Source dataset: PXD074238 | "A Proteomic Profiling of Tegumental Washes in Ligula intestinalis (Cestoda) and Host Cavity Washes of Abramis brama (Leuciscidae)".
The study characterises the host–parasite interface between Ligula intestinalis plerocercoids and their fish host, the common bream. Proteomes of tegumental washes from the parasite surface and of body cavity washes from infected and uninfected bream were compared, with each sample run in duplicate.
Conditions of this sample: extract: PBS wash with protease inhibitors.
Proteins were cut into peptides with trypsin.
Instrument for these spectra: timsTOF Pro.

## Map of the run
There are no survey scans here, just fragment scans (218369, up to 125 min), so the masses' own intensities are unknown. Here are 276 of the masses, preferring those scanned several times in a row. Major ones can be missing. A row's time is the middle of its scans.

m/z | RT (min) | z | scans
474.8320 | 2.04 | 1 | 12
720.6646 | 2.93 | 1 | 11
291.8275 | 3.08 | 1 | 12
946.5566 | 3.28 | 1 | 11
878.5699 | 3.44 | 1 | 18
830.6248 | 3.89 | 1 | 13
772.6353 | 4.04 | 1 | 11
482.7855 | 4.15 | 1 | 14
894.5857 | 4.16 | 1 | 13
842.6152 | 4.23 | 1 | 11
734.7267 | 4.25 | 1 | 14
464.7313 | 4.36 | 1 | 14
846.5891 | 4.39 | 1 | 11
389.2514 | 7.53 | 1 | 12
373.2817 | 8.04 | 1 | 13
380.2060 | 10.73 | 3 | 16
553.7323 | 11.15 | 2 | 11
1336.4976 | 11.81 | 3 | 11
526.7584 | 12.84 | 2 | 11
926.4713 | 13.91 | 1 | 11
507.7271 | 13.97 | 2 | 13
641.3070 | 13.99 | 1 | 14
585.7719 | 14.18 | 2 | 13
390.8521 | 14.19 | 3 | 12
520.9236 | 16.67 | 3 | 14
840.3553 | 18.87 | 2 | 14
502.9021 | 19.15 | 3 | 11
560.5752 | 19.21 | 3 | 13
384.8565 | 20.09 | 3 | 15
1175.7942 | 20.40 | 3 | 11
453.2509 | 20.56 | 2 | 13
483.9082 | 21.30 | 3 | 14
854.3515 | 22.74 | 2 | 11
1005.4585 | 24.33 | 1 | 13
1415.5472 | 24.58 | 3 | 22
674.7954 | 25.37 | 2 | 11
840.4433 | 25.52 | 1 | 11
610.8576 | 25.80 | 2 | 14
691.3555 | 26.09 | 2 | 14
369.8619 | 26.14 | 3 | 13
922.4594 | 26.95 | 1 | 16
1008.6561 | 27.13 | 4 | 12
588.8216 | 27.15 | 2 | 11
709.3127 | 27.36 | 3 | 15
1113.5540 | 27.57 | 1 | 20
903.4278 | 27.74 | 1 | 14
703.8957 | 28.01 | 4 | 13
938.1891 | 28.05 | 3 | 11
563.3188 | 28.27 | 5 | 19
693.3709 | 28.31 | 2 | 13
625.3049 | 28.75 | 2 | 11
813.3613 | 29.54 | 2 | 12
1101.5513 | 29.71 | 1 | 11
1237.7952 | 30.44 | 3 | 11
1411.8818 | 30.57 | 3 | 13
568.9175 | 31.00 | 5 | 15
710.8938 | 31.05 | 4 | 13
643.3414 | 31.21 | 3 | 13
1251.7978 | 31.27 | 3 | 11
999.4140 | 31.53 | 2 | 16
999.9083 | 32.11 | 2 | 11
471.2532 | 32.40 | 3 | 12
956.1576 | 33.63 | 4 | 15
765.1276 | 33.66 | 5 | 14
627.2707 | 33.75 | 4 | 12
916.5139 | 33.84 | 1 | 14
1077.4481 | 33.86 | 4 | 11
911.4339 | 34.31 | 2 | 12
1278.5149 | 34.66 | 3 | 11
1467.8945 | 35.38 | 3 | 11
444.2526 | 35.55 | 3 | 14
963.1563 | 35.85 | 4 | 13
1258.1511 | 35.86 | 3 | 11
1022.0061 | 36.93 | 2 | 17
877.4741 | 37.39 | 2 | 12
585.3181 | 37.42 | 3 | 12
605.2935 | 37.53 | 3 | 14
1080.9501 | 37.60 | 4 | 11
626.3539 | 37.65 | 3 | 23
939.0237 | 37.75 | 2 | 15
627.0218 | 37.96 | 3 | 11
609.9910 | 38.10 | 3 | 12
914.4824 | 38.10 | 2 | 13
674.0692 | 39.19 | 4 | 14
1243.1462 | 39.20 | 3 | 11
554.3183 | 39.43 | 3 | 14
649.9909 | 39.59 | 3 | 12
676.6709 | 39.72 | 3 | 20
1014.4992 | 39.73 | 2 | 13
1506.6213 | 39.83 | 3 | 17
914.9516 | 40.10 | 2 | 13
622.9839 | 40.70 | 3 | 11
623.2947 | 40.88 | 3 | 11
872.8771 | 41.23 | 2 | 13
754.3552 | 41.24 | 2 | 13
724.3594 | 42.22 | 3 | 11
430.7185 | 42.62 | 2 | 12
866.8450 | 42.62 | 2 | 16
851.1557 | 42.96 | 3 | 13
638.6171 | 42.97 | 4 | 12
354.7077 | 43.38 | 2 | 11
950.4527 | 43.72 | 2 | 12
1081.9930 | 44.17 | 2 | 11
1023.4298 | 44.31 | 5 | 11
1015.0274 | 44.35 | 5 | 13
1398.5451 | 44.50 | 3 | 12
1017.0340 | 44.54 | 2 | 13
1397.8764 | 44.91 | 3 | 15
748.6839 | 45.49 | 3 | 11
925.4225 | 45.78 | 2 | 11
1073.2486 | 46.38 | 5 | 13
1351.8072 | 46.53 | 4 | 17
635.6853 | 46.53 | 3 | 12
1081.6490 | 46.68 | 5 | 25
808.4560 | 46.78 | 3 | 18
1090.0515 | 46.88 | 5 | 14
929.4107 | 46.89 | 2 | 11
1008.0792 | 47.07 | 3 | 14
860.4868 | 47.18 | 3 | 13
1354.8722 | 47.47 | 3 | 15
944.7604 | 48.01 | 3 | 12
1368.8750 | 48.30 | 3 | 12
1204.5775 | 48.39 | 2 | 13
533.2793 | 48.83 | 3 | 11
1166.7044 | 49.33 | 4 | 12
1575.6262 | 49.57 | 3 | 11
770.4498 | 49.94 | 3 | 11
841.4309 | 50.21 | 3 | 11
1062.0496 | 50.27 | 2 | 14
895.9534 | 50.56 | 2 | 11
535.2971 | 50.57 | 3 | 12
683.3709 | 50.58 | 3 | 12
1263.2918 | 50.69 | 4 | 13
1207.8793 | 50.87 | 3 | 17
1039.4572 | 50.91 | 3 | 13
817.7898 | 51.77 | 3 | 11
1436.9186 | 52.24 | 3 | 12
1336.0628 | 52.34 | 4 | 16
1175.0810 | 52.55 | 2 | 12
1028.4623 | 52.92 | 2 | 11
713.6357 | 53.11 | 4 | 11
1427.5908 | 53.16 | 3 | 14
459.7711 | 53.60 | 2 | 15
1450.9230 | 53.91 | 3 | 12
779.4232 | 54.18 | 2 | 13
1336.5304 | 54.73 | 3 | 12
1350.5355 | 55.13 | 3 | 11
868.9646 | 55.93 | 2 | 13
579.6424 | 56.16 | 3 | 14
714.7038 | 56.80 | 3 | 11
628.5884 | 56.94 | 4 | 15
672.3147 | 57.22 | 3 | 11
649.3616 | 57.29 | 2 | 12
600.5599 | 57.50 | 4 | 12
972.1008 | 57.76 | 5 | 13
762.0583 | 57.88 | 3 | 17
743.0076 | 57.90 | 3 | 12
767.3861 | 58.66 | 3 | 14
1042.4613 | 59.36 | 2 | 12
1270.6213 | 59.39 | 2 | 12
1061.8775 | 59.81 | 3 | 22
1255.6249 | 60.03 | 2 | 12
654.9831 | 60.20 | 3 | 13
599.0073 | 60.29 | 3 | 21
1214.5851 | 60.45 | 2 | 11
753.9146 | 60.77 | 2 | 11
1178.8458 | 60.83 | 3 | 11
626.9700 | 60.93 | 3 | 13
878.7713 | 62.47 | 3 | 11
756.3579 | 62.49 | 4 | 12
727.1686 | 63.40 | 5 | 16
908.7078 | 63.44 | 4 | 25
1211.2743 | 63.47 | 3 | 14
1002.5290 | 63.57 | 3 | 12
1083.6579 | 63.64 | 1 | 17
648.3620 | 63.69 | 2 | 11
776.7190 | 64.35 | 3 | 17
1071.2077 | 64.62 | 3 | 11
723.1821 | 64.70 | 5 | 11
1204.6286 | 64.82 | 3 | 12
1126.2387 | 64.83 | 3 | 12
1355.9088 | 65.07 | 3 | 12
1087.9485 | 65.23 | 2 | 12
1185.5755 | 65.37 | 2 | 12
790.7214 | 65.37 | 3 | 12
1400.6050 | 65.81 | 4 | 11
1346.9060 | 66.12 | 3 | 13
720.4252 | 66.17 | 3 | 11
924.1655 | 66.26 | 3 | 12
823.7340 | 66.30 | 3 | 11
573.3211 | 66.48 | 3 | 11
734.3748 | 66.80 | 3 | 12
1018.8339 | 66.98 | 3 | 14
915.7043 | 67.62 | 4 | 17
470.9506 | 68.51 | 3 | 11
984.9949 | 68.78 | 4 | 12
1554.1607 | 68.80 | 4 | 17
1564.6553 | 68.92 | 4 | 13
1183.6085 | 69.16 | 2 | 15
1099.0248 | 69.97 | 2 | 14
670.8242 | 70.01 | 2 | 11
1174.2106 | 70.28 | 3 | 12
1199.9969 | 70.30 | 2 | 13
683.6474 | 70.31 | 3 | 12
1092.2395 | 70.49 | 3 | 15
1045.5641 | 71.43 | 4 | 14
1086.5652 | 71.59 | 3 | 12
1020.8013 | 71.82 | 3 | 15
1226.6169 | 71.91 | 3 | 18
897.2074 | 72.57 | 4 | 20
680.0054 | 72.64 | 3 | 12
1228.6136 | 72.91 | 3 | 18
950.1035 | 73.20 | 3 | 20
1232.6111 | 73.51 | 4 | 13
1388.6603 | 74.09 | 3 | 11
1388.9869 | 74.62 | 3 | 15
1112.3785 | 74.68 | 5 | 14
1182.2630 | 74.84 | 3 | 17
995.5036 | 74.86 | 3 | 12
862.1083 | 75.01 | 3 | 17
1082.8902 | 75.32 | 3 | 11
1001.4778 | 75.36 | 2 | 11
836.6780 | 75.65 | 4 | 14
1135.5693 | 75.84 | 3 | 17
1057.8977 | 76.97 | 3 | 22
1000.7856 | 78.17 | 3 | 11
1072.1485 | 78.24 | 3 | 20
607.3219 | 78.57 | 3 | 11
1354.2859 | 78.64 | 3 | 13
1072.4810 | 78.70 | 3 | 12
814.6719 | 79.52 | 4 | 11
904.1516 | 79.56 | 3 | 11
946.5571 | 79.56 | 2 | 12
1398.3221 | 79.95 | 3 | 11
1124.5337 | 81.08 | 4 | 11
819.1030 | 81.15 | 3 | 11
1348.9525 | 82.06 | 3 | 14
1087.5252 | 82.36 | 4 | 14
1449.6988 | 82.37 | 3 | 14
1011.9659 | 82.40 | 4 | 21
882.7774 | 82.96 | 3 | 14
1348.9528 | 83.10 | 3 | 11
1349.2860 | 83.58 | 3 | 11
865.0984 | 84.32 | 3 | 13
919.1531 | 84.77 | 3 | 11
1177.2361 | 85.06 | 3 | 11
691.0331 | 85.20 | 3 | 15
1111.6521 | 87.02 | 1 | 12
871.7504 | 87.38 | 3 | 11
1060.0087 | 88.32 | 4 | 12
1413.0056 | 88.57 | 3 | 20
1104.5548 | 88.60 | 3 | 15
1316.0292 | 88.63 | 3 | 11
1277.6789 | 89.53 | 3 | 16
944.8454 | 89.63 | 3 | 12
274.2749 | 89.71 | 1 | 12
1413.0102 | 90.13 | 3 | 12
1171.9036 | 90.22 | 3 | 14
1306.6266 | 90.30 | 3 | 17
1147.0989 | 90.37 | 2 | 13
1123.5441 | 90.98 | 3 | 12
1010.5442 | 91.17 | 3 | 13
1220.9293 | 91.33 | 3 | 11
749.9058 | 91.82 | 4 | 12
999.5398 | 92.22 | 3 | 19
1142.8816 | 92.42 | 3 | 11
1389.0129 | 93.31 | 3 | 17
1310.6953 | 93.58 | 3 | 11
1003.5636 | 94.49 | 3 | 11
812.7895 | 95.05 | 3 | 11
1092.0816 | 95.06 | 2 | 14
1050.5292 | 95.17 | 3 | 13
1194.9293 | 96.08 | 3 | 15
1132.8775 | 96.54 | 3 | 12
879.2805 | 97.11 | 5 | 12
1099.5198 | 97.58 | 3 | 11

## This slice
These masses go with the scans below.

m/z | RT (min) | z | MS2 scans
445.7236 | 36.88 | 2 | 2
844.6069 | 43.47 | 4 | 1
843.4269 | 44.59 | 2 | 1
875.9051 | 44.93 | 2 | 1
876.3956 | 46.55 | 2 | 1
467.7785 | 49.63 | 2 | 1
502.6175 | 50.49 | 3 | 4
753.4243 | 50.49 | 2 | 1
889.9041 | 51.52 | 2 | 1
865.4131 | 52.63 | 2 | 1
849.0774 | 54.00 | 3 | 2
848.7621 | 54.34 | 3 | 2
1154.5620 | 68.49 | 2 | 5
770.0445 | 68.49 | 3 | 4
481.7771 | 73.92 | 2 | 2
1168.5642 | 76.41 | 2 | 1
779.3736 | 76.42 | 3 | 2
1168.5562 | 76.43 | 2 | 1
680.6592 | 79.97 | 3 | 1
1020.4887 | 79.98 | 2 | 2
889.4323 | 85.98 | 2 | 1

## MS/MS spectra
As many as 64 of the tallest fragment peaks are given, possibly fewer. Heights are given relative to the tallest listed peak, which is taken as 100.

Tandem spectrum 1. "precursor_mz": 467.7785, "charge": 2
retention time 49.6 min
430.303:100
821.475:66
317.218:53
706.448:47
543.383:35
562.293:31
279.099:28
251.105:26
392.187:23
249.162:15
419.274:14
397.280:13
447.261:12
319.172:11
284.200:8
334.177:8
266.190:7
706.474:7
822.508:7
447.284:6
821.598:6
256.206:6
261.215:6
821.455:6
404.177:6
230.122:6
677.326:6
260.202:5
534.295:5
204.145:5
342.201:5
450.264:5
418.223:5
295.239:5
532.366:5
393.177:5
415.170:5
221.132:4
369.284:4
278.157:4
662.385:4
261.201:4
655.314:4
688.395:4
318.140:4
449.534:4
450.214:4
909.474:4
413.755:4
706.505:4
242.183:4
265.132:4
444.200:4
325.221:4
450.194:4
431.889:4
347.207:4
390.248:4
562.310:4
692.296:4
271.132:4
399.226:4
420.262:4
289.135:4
Candidate: LDYILGLK (confidence 0.99)
Fragment assignments: 260.202 = y2; 317.218 = y3; 430.303 = y4; 543.383 = y5; 706.448 = y6; 821.475 = y7; 392.187 = b3; 251.105 = int DY-CO; 279.099 = int DY; 397.280 = int ILGL; 447.261 = int YILG

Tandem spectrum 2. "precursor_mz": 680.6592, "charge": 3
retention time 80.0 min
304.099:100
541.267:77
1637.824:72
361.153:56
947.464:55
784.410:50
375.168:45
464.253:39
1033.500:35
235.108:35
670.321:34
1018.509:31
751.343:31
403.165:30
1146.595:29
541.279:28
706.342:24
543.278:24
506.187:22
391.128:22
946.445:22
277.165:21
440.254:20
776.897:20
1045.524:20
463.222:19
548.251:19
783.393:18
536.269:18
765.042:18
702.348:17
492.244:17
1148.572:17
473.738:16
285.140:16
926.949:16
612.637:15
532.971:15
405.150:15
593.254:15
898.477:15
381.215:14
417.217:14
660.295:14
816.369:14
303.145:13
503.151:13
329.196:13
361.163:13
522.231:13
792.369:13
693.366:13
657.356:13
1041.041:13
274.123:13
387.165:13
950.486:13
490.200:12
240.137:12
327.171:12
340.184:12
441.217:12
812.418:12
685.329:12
Candidate: GMDVSFSGILSYIEDAAHK (confidence 0.99)
Fragment assignments: 541.267 = y5; 670.321 = y6; 783.393 = y7; 946.445 = y8; 473.738 = y8++; 1033.500 = y9; 1146.595 = y10; 702.348 = y13++; 1637.824 = y15; 304.099 = b3; 403.165 = b4; 490.200 = b5; 693.366 = y13-H2O++; 375.168 = a4

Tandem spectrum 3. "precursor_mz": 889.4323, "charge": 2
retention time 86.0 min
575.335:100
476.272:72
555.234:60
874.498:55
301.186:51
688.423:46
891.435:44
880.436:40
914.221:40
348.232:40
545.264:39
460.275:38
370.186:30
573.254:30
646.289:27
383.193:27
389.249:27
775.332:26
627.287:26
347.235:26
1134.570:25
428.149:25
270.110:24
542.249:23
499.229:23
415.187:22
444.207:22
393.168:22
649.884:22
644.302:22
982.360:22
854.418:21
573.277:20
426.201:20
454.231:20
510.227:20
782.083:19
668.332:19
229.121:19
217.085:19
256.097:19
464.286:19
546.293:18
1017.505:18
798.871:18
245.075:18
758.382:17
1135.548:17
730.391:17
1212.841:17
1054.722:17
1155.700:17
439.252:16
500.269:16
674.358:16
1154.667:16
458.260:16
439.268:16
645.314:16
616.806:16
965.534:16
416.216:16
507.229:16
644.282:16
Candidate: GTGLDEAMEWLVESLK (confidence 0.99)
Fragment assignments: 347.235 = y3; 476.272 = y4; 575.335 = y5; 688.423 = y6; 874.498 = y7; 1134.570 = y9; 444.207 = b5; 573.254 = b6; 644.282 = b7; 775.332 = b8; 458.260 = y4-H2O; 426.201 = b5-H2O; 555.234 = b6-H2O; 416.216 = a5; 880.436 = p-H2O++

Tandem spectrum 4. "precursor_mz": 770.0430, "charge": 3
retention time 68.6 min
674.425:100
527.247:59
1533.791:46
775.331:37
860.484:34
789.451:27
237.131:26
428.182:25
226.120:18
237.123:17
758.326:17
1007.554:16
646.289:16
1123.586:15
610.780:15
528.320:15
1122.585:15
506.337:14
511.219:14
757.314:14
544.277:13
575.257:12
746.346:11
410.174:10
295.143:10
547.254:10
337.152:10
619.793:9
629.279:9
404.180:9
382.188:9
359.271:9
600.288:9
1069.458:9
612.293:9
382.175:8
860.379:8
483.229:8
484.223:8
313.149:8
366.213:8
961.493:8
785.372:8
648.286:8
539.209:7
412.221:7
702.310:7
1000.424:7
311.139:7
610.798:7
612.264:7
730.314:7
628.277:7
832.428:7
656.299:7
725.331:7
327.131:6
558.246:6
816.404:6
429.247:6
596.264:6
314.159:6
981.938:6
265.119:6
Candidate: TYYFAEPQSVDFADPAFLVK (confidence 0.99)
Fragment assignments: 359.271 = y3; 506.337 = y4; 674.425 = y6; 789.451 = y7; 860.484 = y8; 1007.554 = y9; 1122.585 = y10; 1533.791 = y14; 265.119 = b2; 428.182 = b3; 575.257 = b4; 646.289 = b5; 775.331 = b6; 410.174 = b3-H2O; 628.277 = b5-H2O; 757.314 = b6-H2O; 1069.458 = b9-H2O; 237.123 = a2; 547.254 = a4; 226.120 = int PQ; 295.143 = int PQS-H2O; 311.139 = int YF; 313.149 = int PQS; 382.175 = int YFA; 412.221 = int PQSV; 429.247 = int PAFL; 511.219 = int YFAE; 527.247 = int PQSVD; 528.320 = int PAFLV; 1123.586 = y10 isotope

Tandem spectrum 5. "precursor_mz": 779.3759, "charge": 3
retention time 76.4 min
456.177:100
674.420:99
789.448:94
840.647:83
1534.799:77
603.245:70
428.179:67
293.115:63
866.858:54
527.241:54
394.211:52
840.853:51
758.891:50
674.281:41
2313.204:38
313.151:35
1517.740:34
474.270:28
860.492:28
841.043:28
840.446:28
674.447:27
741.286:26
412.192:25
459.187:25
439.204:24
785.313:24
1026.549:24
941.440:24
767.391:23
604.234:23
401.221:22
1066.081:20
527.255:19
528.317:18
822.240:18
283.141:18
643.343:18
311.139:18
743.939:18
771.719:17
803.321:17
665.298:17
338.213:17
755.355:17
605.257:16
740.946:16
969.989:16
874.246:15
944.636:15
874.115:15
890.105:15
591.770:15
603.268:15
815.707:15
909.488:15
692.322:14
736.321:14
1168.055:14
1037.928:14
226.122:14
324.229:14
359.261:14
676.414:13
Candidate: [Formyl]-TYYFAEPQSVDFADPAFLVK (confidence 0.40)
Fragment assignments: 359.261 = y3; 674.420 = y6; 789.448 = y7; 860.492 = y8; 767.391 = y14++; 293.115 = b2; 456.177 = b3; 603.245 = b4; 674.281 = b5; 803.321 = b6; 758.891 = y14-NH3++; 785.313 = b6-H2O; 428.179 = a3; 313.151 = int PQS; 527.241 = int PQSVD; 528.317 = int PAFLV

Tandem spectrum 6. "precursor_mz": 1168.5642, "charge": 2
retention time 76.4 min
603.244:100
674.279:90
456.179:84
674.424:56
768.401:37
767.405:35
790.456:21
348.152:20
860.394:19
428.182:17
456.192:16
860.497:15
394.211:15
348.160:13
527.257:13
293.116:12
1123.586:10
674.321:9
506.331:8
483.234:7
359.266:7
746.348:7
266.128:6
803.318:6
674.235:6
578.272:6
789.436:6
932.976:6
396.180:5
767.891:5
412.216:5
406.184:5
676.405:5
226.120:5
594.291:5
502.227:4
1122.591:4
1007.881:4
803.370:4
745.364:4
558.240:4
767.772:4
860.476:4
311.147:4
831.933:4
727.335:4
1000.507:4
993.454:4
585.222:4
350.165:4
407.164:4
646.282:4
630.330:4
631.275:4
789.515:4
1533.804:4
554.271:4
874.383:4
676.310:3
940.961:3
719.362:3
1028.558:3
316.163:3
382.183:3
Compared with scan 4, the neutral mass is about 28.01 Da heavier. The peaks in common include scan 4's y3, y4, y6, y7, y8, y10 and y14. Shifted by that mass: scan 4's b3 to 456.179, b5 to 674.279.
Candidate: [Formyl]-TYYFAEPQSVDFADPAFLVK (confidence 0.90)
Fragment assignments: 359.266 = y3; 506.331 = y4; 674.424 = y6; 789.436 = y7; 860.497 = y8; 1122.591 = y10; 1533.804 = y14; 767.405 = y14++; 831.933 = y15++; 940.961 = y17++; 293.116 = b2; 456.179 = b3; 603.244 = b4; 674.279 = b5; 803.318 = b6; 428.182 = a3; 226.120 = int PQ; 674.321 = int PQSVDF

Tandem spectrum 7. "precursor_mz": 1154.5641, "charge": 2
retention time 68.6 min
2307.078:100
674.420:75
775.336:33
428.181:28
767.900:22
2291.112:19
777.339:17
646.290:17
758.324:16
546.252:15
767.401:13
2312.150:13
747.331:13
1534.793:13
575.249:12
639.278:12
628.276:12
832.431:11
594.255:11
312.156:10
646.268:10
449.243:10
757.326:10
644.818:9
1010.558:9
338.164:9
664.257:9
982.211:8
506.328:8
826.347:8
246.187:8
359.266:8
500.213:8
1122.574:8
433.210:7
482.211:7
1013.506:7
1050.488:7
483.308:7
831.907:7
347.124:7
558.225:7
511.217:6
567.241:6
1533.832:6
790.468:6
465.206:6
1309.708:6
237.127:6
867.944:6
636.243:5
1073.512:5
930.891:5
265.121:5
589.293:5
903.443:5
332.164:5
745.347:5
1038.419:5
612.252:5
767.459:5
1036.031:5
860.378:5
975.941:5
The same neutral mass as scan 4, in a different charge state and at about the same time. The peaks in common include scan 4's b3, b4, b5, b6, y3, y4, y6 and y10.
Candidate: TYYFAEPQSVDFADPAFLVK (confidence 0.90)
Fragment assignments: 359.266 = y3; 506.328 = y4; 674.420 = y6; 1122.574 = y10; 767.401 = y14++; 831.907 = y15++; 265.121 = b2; 428.181 = b3; 575.249 = b4; 646.290 = b5; 775.336 = b6; 1013.506 = y18-H2O++; 628.276 = b5-H2O; 757.326 = b6-H2O; 237.127 = a2; 747.331 = a6; 433.210 = int VDFA; 511.217 = int YFAE; 767.900 = y14++ isotope

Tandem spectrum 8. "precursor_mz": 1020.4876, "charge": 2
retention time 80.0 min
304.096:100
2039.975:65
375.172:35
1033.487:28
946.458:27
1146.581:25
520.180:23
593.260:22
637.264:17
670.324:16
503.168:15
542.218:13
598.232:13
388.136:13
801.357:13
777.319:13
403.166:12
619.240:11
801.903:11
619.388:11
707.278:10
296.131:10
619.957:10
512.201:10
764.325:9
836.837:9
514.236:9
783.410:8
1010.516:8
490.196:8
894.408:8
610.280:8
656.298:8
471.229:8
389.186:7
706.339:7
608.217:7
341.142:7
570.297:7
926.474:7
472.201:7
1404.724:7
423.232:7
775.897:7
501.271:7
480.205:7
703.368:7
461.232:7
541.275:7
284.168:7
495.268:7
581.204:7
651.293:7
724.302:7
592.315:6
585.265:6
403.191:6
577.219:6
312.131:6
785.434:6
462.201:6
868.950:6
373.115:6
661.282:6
The same neutral mass as scan 2, in a different charge state and at about the same time. Shared peaks include that scan's b4, b5, y5, y6, y7, y8, y9 and y10.
Candidate: GMDVSFSGILSYIEDAAHK (confidence 0.99)
Fragment assignments: 284.168 = y2; 541.275 = y5; 670.324 = y6; 783.410 = y7; 946.458 = y8; 1033.487 = y9; 1146.581 = y10; 775.897 = y14++; 868.950 = y16++; 926.474 = y17++; 304.096 = b3; 403.166 = b4; 490.196 = b5; 637.264 = b6; 724.302 = b7; 894.408 = b9; 375.172 = a4; 462.201 = a5; 2039.975 = p

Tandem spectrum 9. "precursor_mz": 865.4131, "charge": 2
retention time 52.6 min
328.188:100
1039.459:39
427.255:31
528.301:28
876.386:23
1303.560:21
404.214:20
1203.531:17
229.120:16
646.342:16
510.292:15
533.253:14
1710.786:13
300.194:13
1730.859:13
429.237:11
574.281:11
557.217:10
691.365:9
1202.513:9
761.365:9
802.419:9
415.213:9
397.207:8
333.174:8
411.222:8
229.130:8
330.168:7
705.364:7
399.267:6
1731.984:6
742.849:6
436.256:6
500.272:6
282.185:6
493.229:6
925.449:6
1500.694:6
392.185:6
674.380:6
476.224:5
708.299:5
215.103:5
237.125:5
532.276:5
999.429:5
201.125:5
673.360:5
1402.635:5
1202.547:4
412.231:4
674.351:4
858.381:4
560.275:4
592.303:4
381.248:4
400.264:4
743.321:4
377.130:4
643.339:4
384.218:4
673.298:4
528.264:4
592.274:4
Candidate: LDVVTYYDDLEAEGK (confidence 0.99)
Fragment assignments: 333.174 = y3; 404.214 = y4; 533.253 = y5; 646.342 = y6; 761.365 = y7; 876.386 = y8; 1039.459 = y9; 1202.513 = y10; 1303.560 = y11; 1402.635 = y12; 229.120 = b2; 328.188 = b3; 427.255 = b4; 528.301 = b5; 691.365 = b6; 858.381 = y8-H2O; 742.849 = y13-NH3++; 510.292 = b5-H2O; 673.360 = b6-H2O; 201.125 = a2; 300.194 = a3; 215.103 = int DV

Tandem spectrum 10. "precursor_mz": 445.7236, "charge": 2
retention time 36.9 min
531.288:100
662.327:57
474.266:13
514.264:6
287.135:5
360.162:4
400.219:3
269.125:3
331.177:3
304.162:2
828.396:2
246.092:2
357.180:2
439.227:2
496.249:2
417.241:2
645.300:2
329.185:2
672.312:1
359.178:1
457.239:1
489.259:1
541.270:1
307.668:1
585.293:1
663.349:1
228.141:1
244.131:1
Candidate: [Formyl]-TVMGGLER (confidence 0.85)
Fragment assignments: 304.162 = y2; 417.241 = y3; 474.266 = y4; 531.288 = y5; 662.327 = y6; 360.162 = b3; 287.135 = y2-NH3; 400.219 = y3-NH3; 457.239 = y4-NH3; 514.264 = y5-NH3; 645.300 = y6-NH3; 246.092 = int MGG

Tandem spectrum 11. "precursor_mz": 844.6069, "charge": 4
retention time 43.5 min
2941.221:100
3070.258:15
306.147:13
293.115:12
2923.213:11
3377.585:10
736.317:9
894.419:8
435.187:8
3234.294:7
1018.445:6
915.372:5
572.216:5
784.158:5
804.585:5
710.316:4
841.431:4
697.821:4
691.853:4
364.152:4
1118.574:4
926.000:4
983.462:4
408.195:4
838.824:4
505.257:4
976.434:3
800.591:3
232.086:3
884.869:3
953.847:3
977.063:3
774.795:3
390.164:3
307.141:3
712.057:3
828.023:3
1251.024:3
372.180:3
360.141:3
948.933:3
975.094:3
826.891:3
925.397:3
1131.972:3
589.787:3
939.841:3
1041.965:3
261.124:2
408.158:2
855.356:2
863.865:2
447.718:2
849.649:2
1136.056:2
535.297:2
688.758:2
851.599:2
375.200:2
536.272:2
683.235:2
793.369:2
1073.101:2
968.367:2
Candidate: AAYEPTDEEC[Carbamidomethyl]EWKQDEEEELTEEMKEK (confidence 0.60)
Fragment assignments: 535.297 = y4; 793.369 = y6; 894.419 = y7; 447.718 = y7++; 697.821 = y11++; 2941.221 = y23; 3070.258 = y24; 306.147 = b3; 435.187 = b4; 2923.213 = y23-H2O; 293.115 = int YE; 360.141 = int TEE; 364.152 = int AYE; 390.164 = int YEP; 572.216 = int PTDEE

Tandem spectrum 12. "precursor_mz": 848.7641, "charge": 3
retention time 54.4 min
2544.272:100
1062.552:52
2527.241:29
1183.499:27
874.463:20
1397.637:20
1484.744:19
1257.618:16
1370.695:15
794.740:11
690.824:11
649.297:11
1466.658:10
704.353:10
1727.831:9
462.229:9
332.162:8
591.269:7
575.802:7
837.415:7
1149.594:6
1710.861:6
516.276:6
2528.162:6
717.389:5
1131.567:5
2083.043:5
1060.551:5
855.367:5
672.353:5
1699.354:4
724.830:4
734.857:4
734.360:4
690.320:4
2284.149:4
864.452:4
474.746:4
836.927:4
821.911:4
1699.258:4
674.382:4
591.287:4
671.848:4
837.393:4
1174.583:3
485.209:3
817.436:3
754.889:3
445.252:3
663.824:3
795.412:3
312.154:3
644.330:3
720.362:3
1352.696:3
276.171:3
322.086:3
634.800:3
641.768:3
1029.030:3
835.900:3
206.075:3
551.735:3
Candidate: YPALTKPENQDINWGLLEGETR (confidence 0.99)
Fragment assignments: 276.171 = y2; 462.229 = y4; 591.269 = y5; 704.353 = y6; 817.436 = y7; 874.463 = y8; 1060.551 = y9; 1174.583 = y10; 644.330 = y11++; 2284.149 = y20; 332.162 = b3; 445.252 = b4; 674.382 = b6; 1257.618 = b11; 1370.695 = b12; 1484.744 = b13; 835.900 = b14++; 1727.831 = b15; 2083.043 = b18; 1352.696 = b12-H2O; 734.360 = b13-NH3++; 2544.272 = p; 734.857 = b13-NH3++ isotope

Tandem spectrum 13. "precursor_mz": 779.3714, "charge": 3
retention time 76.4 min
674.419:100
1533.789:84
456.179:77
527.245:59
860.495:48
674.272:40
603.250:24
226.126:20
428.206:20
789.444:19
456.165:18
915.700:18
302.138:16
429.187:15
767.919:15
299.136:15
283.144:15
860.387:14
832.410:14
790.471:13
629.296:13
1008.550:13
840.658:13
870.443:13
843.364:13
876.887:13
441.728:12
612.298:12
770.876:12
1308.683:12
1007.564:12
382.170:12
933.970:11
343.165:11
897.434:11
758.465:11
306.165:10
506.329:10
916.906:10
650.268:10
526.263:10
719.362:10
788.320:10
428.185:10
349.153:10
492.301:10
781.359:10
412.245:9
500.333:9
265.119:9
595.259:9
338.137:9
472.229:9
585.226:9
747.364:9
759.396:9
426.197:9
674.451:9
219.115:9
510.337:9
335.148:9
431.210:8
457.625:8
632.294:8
Same neutral mass as scan 6, in a different charge state and at about the same time. Recurring here: that scan's b3, b4, b5, y4, y6, y7, y8 and y14.
Candidate: [Formyl]-TYYFAEPQSVDFADPAFLVK (confidence 0.85)
Fragment assignments: 506.329 = y4; 674.419 = y6; 789.444 = y7; 860.495 = y8; 1007.564 = y9; 1308.683 = y12; 1533.789 = y14; 456.179 = b3; 603.250 = b4; 674.272 = b5; 585.226 = b4-H2O; 265.119 = a2; 428.185 = a3; 426.197 = int AEPQ; 527.245 = int PQSVD

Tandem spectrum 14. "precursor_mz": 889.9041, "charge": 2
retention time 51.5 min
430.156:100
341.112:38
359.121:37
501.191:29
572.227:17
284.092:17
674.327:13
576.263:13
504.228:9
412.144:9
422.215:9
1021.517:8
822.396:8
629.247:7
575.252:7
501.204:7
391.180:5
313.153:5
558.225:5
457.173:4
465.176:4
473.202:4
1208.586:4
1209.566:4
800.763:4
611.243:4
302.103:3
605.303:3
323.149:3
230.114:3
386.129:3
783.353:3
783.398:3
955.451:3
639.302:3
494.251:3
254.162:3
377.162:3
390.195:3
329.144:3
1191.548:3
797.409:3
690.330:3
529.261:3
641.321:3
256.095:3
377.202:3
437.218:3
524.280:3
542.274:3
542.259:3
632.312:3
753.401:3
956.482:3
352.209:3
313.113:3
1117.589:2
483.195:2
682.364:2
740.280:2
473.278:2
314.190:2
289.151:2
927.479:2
Candidate: [Formyl]-GDTGAAAGESLFVANHAY (confidence 0.90)
Fragment assignments: 504.228 = y4; 575.252 = y5; 674.327 = y6; 1021.517 = y9; 302.103 = b3; 359.121 = b4; 430.156 = b5; 501.191 = b6; 572.227 = b7; 629.247 = b8; 558.225 = y5-NH3; 284.092 = b3-H2O; 341.112 = b4-H2O; 412.144 = b5-H2O; 611.243 = b8-H2O; 740.280 = b9-H2O; 473.202 = a6; 230.114 = int TGA; 323.149 = int ANH; 329.144 = int AAGE; 422.215 = int VANH

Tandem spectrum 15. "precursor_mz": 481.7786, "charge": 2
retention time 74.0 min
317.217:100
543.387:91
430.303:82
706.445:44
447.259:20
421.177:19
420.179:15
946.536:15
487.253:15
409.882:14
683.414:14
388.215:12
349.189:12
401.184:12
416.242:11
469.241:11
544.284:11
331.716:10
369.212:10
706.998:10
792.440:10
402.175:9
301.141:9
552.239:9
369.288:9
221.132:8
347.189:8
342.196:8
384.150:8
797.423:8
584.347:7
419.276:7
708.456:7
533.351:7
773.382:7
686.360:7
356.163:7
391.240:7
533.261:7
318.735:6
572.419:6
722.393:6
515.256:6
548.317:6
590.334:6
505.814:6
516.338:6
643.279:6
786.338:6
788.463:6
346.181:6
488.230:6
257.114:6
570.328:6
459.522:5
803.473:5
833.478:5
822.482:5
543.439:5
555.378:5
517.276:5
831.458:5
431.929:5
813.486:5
Relative to scan 1, the neutral mass is about 28.00 Da heavier. Recurring here: scan 1's y3, y4, y5 and y6. Moved by the same mass: that scan's b3 to 420.179.
Candidate: [Formyl]-LDYILGLK (confidence 0.85)
Fragment assignments: 317.217 = y3; 430.303 = y4; 543.387 = y5; 706.445 = y6; 257.114 = b2; 420.179 = b3; 533.261 = b4; 803.473 = y7-H2O; 515.256 = b4-H2O; 447.259 = int YILG

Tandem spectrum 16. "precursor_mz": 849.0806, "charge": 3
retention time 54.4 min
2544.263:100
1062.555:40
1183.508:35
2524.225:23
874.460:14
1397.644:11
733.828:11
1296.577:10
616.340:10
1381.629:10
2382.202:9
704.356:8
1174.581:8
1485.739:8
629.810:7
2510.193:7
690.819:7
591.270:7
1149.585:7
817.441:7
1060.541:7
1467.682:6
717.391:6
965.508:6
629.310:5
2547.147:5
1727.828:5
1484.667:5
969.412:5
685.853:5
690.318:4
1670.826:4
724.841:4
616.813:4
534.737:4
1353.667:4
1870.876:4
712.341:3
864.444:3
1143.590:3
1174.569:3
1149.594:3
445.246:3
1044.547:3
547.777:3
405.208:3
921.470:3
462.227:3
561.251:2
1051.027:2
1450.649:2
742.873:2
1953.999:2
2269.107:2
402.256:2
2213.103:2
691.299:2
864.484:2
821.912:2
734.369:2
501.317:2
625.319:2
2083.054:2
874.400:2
Candidate: YPALTKPENQDINWGLLEGETR with an M+1 precursor (confidence 0.85)
Fragment assignments: 405.208 = y3; 462.227 = y4; 591.270 = y5; 704.356 = y6; 817.441 = y7; 874.460 = y8; 1060.541 = y9; 1174.581 = y10; 1870.876 = y16; 2213.103 = y19; 445.246 = b4; 629.310 = b11++; 685.853 = b12++; 742.873 = b13++; 1670.826 = b14; 1727.828 = b15; 1953.999 = b17; 2083.054 = b18; 2269.107 = b20; 1353.667 = b12-NH3; 734.369 = b13-NH3++; 2544.263 = p; 629.810 = b11++ isotope

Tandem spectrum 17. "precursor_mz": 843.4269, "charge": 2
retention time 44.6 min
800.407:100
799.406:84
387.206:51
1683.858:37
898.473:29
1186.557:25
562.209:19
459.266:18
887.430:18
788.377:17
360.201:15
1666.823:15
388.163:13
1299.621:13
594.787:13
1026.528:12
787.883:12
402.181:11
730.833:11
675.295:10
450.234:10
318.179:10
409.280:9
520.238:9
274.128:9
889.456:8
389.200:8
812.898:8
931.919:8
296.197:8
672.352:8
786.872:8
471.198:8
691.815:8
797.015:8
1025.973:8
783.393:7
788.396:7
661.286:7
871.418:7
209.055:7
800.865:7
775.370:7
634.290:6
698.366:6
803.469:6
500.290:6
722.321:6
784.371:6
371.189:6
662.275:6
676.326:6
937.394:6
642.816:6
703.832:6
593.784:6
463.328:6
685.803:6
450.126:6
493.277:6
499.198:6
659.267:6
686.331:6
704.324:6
Candidate: IIC[Carbamidomethyl]LC[Carbamidomethyl]QVPQDVANR (confidence 0.99)
Fragment assignments: 360.201 = y3; 459.266 = y4; 799.406 = y7; 898.473 = y8; 1026.528 = y9; 1186.557 = y10; 593.784 = y10++; 786.872 = y13++; 387.206 = b3; 500.290 = b4; 788.377 = b6; 388.163 = int C[Carbamidomethyl]QV; 402.181 = int LC[Carbamidomethyl]Q; 562.209 = int C[Carbamidomethyl]LC[Carbamidomethyl]Q

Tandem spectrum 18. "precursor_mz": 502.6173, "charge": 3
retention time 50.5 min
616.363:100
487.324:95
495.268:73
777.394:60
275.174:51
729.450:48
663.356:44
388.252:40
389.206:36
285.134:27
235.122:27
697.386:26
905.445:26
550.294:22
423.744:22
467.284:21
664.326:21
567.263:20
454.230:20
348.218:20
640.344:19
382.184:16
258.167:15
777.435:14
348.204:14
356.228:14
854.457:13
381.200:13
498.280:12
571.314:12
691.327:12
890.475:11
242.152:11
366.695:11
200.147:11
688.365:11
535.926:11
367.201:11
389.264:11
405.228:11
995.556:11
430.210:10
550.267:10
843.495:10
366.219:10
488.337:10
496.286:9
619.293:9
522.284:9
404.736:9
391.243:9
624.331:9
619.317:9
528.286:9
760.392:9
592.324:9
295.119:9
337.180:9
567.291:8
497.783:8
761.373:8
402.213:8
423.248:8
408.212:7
Candidate: IPHFPANLEVLQK (confidence 0.99)
Fragment assignments: 275.174 = y2; 388.252 = y3; 487.324 = y4; 616.363 = y5; 729.450 = y6; 843.495 = y7; 348.204 = b3; 495.268 = b4; 592.324 = b5; 663.356 = b6; 777.394 = b7; 389.206 = b7++; 890.475 = b8; 356.228 = y6-H2O++; 497.783 = y9-NH3++; 571.314 = y10-NH3++; 688.365 = y12-NH3++; 760.392 = b7-NH3; 242.152 = int LQ; 285.134 = int HF; 382.184 = int PHF; 430.210 = int FPAN; 624.331 = int PANLEV

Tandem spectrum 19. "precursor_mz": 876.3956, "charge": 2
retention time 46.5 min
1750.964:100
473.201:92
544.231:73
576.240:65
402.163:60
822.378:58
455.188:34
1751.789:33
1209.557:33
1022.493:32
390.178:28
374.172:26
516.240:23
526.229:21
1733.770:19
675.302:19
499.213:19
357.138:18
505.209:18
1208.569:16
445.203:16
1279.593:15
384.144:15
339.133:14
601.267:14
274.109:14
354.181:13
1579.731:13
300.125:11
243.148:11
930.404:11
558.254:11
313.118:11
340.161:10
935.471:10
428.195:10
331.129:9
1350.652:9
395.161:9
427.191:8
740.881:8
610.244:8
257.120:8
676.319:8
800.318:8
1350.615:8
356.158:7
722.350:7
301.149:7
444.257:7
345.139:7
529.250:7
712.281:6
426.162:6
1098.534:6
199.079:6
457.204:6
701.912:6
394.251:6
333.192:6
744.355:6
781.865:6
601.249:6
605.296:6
Candidate: GDTGAAAGESLFVAN[Deamidated]HAY (confidence 0.99)
Fragment assignments: 390.178 = y3; 505.209 = y4; 576.240 = y5; 675.302 = y6; 822.378 = y7; 935.471 = y8; 1022.493 = y9; 1208.569 = y11; 1279.593 = y12; 1350.615 = y13; 1579.731 = y16; 331.129 = b4; 402.163 = b5; 473.201 = b6; 544.231 = b7; 601.249 = b8; 930.404 = b11; 781.865 = y16-NH3++; 313.118 = b4-H2O; 384.144 = b5-H2O; 455.188 = b6-H2O; 526.229 = b7-H2O; 712.281 = b9-H2O; 445.203 = a6; 516.240 = a7; 1751.789 = p; 301.149 = int TGAA; 345.139 = int DTGA

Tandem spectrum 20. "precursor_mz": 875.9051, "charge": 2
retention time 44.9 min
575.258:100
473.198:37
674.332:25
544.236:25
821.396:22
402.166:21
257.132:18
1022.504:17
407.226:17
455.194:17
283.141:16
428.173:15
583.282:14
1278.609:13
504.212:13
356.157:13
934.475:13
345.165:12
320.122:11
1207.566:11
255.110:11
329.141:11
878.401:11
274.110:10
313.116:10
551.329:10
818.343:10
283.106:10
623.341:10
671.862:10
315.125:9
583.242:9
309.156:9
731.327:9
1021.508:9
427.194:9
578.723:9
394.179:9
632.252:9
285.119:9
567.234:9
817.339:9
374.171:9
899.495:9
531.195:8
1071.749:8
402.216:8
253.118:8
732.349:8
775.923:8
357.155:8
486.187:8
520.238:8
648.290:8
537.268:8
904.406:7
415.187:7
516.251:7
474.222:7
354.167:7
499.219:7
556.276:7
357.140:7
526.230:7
Against scan 19, this peptide measures about 0.98 Da lighter. Recurring here: scan 19's b5, b6 and b7. Moved by the same mass: scan 19's y5 to 575.258, y6 to 674.332, y7 to 821.396, y8 to 934.475, y9 to 1021.508.
Candidate: GDTGAAAGESLFVANHAY (confidence 0.99)
Fragment assignments: 253.118 = y2; 504.212 = y4; 575.258 = y5; 674.332 = y6; 821.396 = y7; 934.475 = y8; 1021.508 = y9; 1207.566 = y11; 1278.609 = y12; 402.166 = b5; 473.198 = b6; 544.236 = b7; 817.339 = b10; 313.116 = b4-H2O; 455.194 = b6-H2O; 526.230 = b7-H2O; 583.242 = b8-H2O

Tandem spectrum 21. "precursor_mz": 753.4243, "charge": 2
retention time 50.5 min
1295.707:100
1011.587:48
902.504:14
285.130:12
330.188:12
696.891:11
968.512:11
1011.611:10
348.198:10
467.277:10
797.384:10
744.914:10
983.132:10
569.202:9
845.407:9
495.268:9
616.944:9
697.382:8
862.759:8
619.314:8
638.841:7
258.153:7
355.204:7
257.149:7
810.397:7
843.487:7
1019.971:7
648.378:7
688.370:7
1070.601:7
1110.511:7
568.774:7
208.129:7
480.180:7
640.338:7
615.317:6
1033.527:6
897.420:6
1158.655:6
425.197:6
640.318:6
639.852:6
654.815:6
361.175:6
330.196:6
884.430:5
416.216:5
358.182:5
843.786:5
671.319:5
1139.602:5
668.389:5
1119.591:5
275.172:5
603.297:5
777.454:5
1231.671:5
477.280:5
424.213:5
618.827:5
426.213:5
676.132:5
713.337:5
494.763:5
The same neutral mass as scan 18, at another charge and at about the same time. The peaks in common include scan 18's b3, b4, y2 and y7.
Candidate: IPHFPANLEVLQK (confidence 0.98)
Fragment assignments: 275.172 = y2; 843.487 = y7; 1011.587 = y9; 1158.655 = y10; 1295.707 = y11; 696.891 = y12++; 348.198 = b3; 495.268 = b4; 1231.671 = b11; 639.852 = y11-NH3++; 688.370 = y12-NH3++; 330.196 = b3-H2O; 467.277 = a4; 744.914 = p-NH3++

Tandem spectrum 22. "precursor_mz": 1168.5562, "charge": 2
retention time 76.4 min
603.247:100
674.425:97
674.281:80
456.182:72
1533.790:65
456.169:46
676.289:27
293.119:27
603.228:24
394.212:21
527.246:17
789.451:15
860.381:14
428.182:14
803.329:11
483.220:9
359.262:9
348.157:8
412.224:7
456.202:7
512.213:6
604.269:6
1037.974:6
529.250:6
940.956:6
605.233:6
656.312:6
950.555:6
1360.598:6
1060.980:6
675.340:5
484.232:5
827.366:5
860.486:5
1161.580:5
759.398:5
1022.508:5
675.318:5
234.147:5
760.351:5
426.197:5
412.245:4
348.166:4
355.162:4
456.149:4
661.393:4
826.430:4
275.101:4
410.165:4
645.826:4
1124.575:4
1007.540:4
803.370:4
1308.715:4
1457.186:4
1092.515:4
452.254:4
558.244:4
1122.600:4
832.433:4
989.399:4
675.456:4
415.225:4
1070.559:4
The same neutral mass as scan 13, in a different charge state and at about the same time. Recurring here: scan 13's b3, b4, b5, y6, y7, y8 and y14.
Candidate: [Formyl]-TYYFAEPQSVDFADPAFLVK (confidence 0.90)
Fragment assignments: 359.262 = y3; 674.425 = y6; 789.451 = y7; 860.486 = y8; 1007.540 = y9; 1122.600 = y10; 1533.790 = y14; 1022.508 = y18++; 456.182 = b3; 603.247 = b4; 674.281 = b5; 803.329 = b6; 275.101 = b2-H2O; 428.182 = a3; 348.157 = int FAE; 355.162 = int EPQ; 426.197 = int AEPQ; 527.246 = int PQSVD

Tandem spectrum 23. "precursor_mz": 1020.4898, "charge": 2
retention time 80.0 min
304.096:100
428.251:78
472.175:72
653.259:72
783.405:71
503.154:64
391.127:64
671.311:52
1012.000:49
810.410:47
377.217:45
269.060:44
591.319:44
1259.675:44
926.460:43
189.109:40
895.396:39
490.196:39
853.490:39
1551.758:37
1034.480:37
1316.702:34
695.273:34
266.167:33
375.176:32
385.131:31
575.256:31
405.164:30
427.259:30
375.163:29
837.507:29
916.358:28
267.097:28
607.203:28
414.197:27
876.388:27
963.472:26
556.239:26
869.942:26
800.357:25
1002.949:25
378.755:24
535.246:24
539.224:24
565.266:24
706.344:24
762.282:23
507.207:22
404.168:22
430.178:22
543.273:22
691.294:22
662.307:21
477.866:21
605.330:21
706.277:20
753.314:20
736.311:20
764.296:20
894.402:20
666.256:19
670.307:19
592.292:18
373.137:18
Same precursor as scan 8 and at about the same time. Shared peaks include that scan's b3, b5, b9, y7 and y17++.
Candidate: GMDVSFSGILSYIEDAAHK (confidence 0.90)
Fragment assignments: 670.307 = y6; 783.405 = y7; 1259.675 = y11; 1316.702 = y12; 926.460 = y17++; 304.096 = b3; 490.196 = b5; 894.402 = b9; 810.410 = y15-H2O++; 706.277 = b7-H2O; 876.388 = b9-H2O

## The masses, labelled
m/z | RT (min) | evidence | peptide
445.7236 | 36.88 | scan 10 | [Formyl]-TVMGGLER
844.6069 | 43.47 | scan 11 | AAYEPTDEEC[Carbamidomethyl]EWKQDEEEELTEEMKEK (uncertain)
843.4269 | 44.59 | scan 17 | IIC[Carbamidomethyl]LC[Carbamidomethyl]QVPQDVANR
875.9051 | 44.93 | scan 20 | GDTGAAAGESLFVANHAY
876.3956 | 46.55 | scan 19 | GDTGAAAGESLFVAN[Deamidated]HAY
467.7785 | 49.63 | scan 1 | LDYILGLK
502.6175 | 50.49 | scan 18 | IPHFPANLEVLQK
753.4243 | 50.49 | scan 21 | IPHFPANLEVLQK
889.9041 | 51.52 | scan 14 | [Formyl]-GDTGAAAGESLFVANHAY
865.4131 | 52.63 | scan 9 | LDVVTYYDDLEAEGK
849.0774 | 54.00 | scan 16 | YPALTKPENQDINWGLLEGETR with an M+1 precursor
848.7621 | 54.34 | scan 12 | YPALTKPENQDINWGLLEGETR
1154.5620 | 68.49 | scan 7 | TYYFAEPQSVDFADPAFLVK
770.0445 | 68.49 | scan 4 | TYYFAEPQSVDFADPAFLVK
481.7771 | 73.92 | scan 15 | [Formyl]-LDYILGLK
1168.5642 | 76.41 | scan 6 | [Formyl]-TYYFAEPQSVDFADPAFLVK
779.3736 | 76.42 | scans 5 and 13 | [Formyl]-TYYFAEPQSVDFADPAFLVK
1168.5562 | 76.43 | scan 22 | [Formyl]-TYYFAEPQSVDFADPAFLVK
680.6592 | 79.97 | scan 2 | GMDVSFSGILSYIEDAAHK
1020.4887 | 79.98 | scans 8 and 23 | GMDVSFSGILSYIEDAAHK
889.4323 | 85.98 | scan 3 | GTGLDEAMEWLVESLK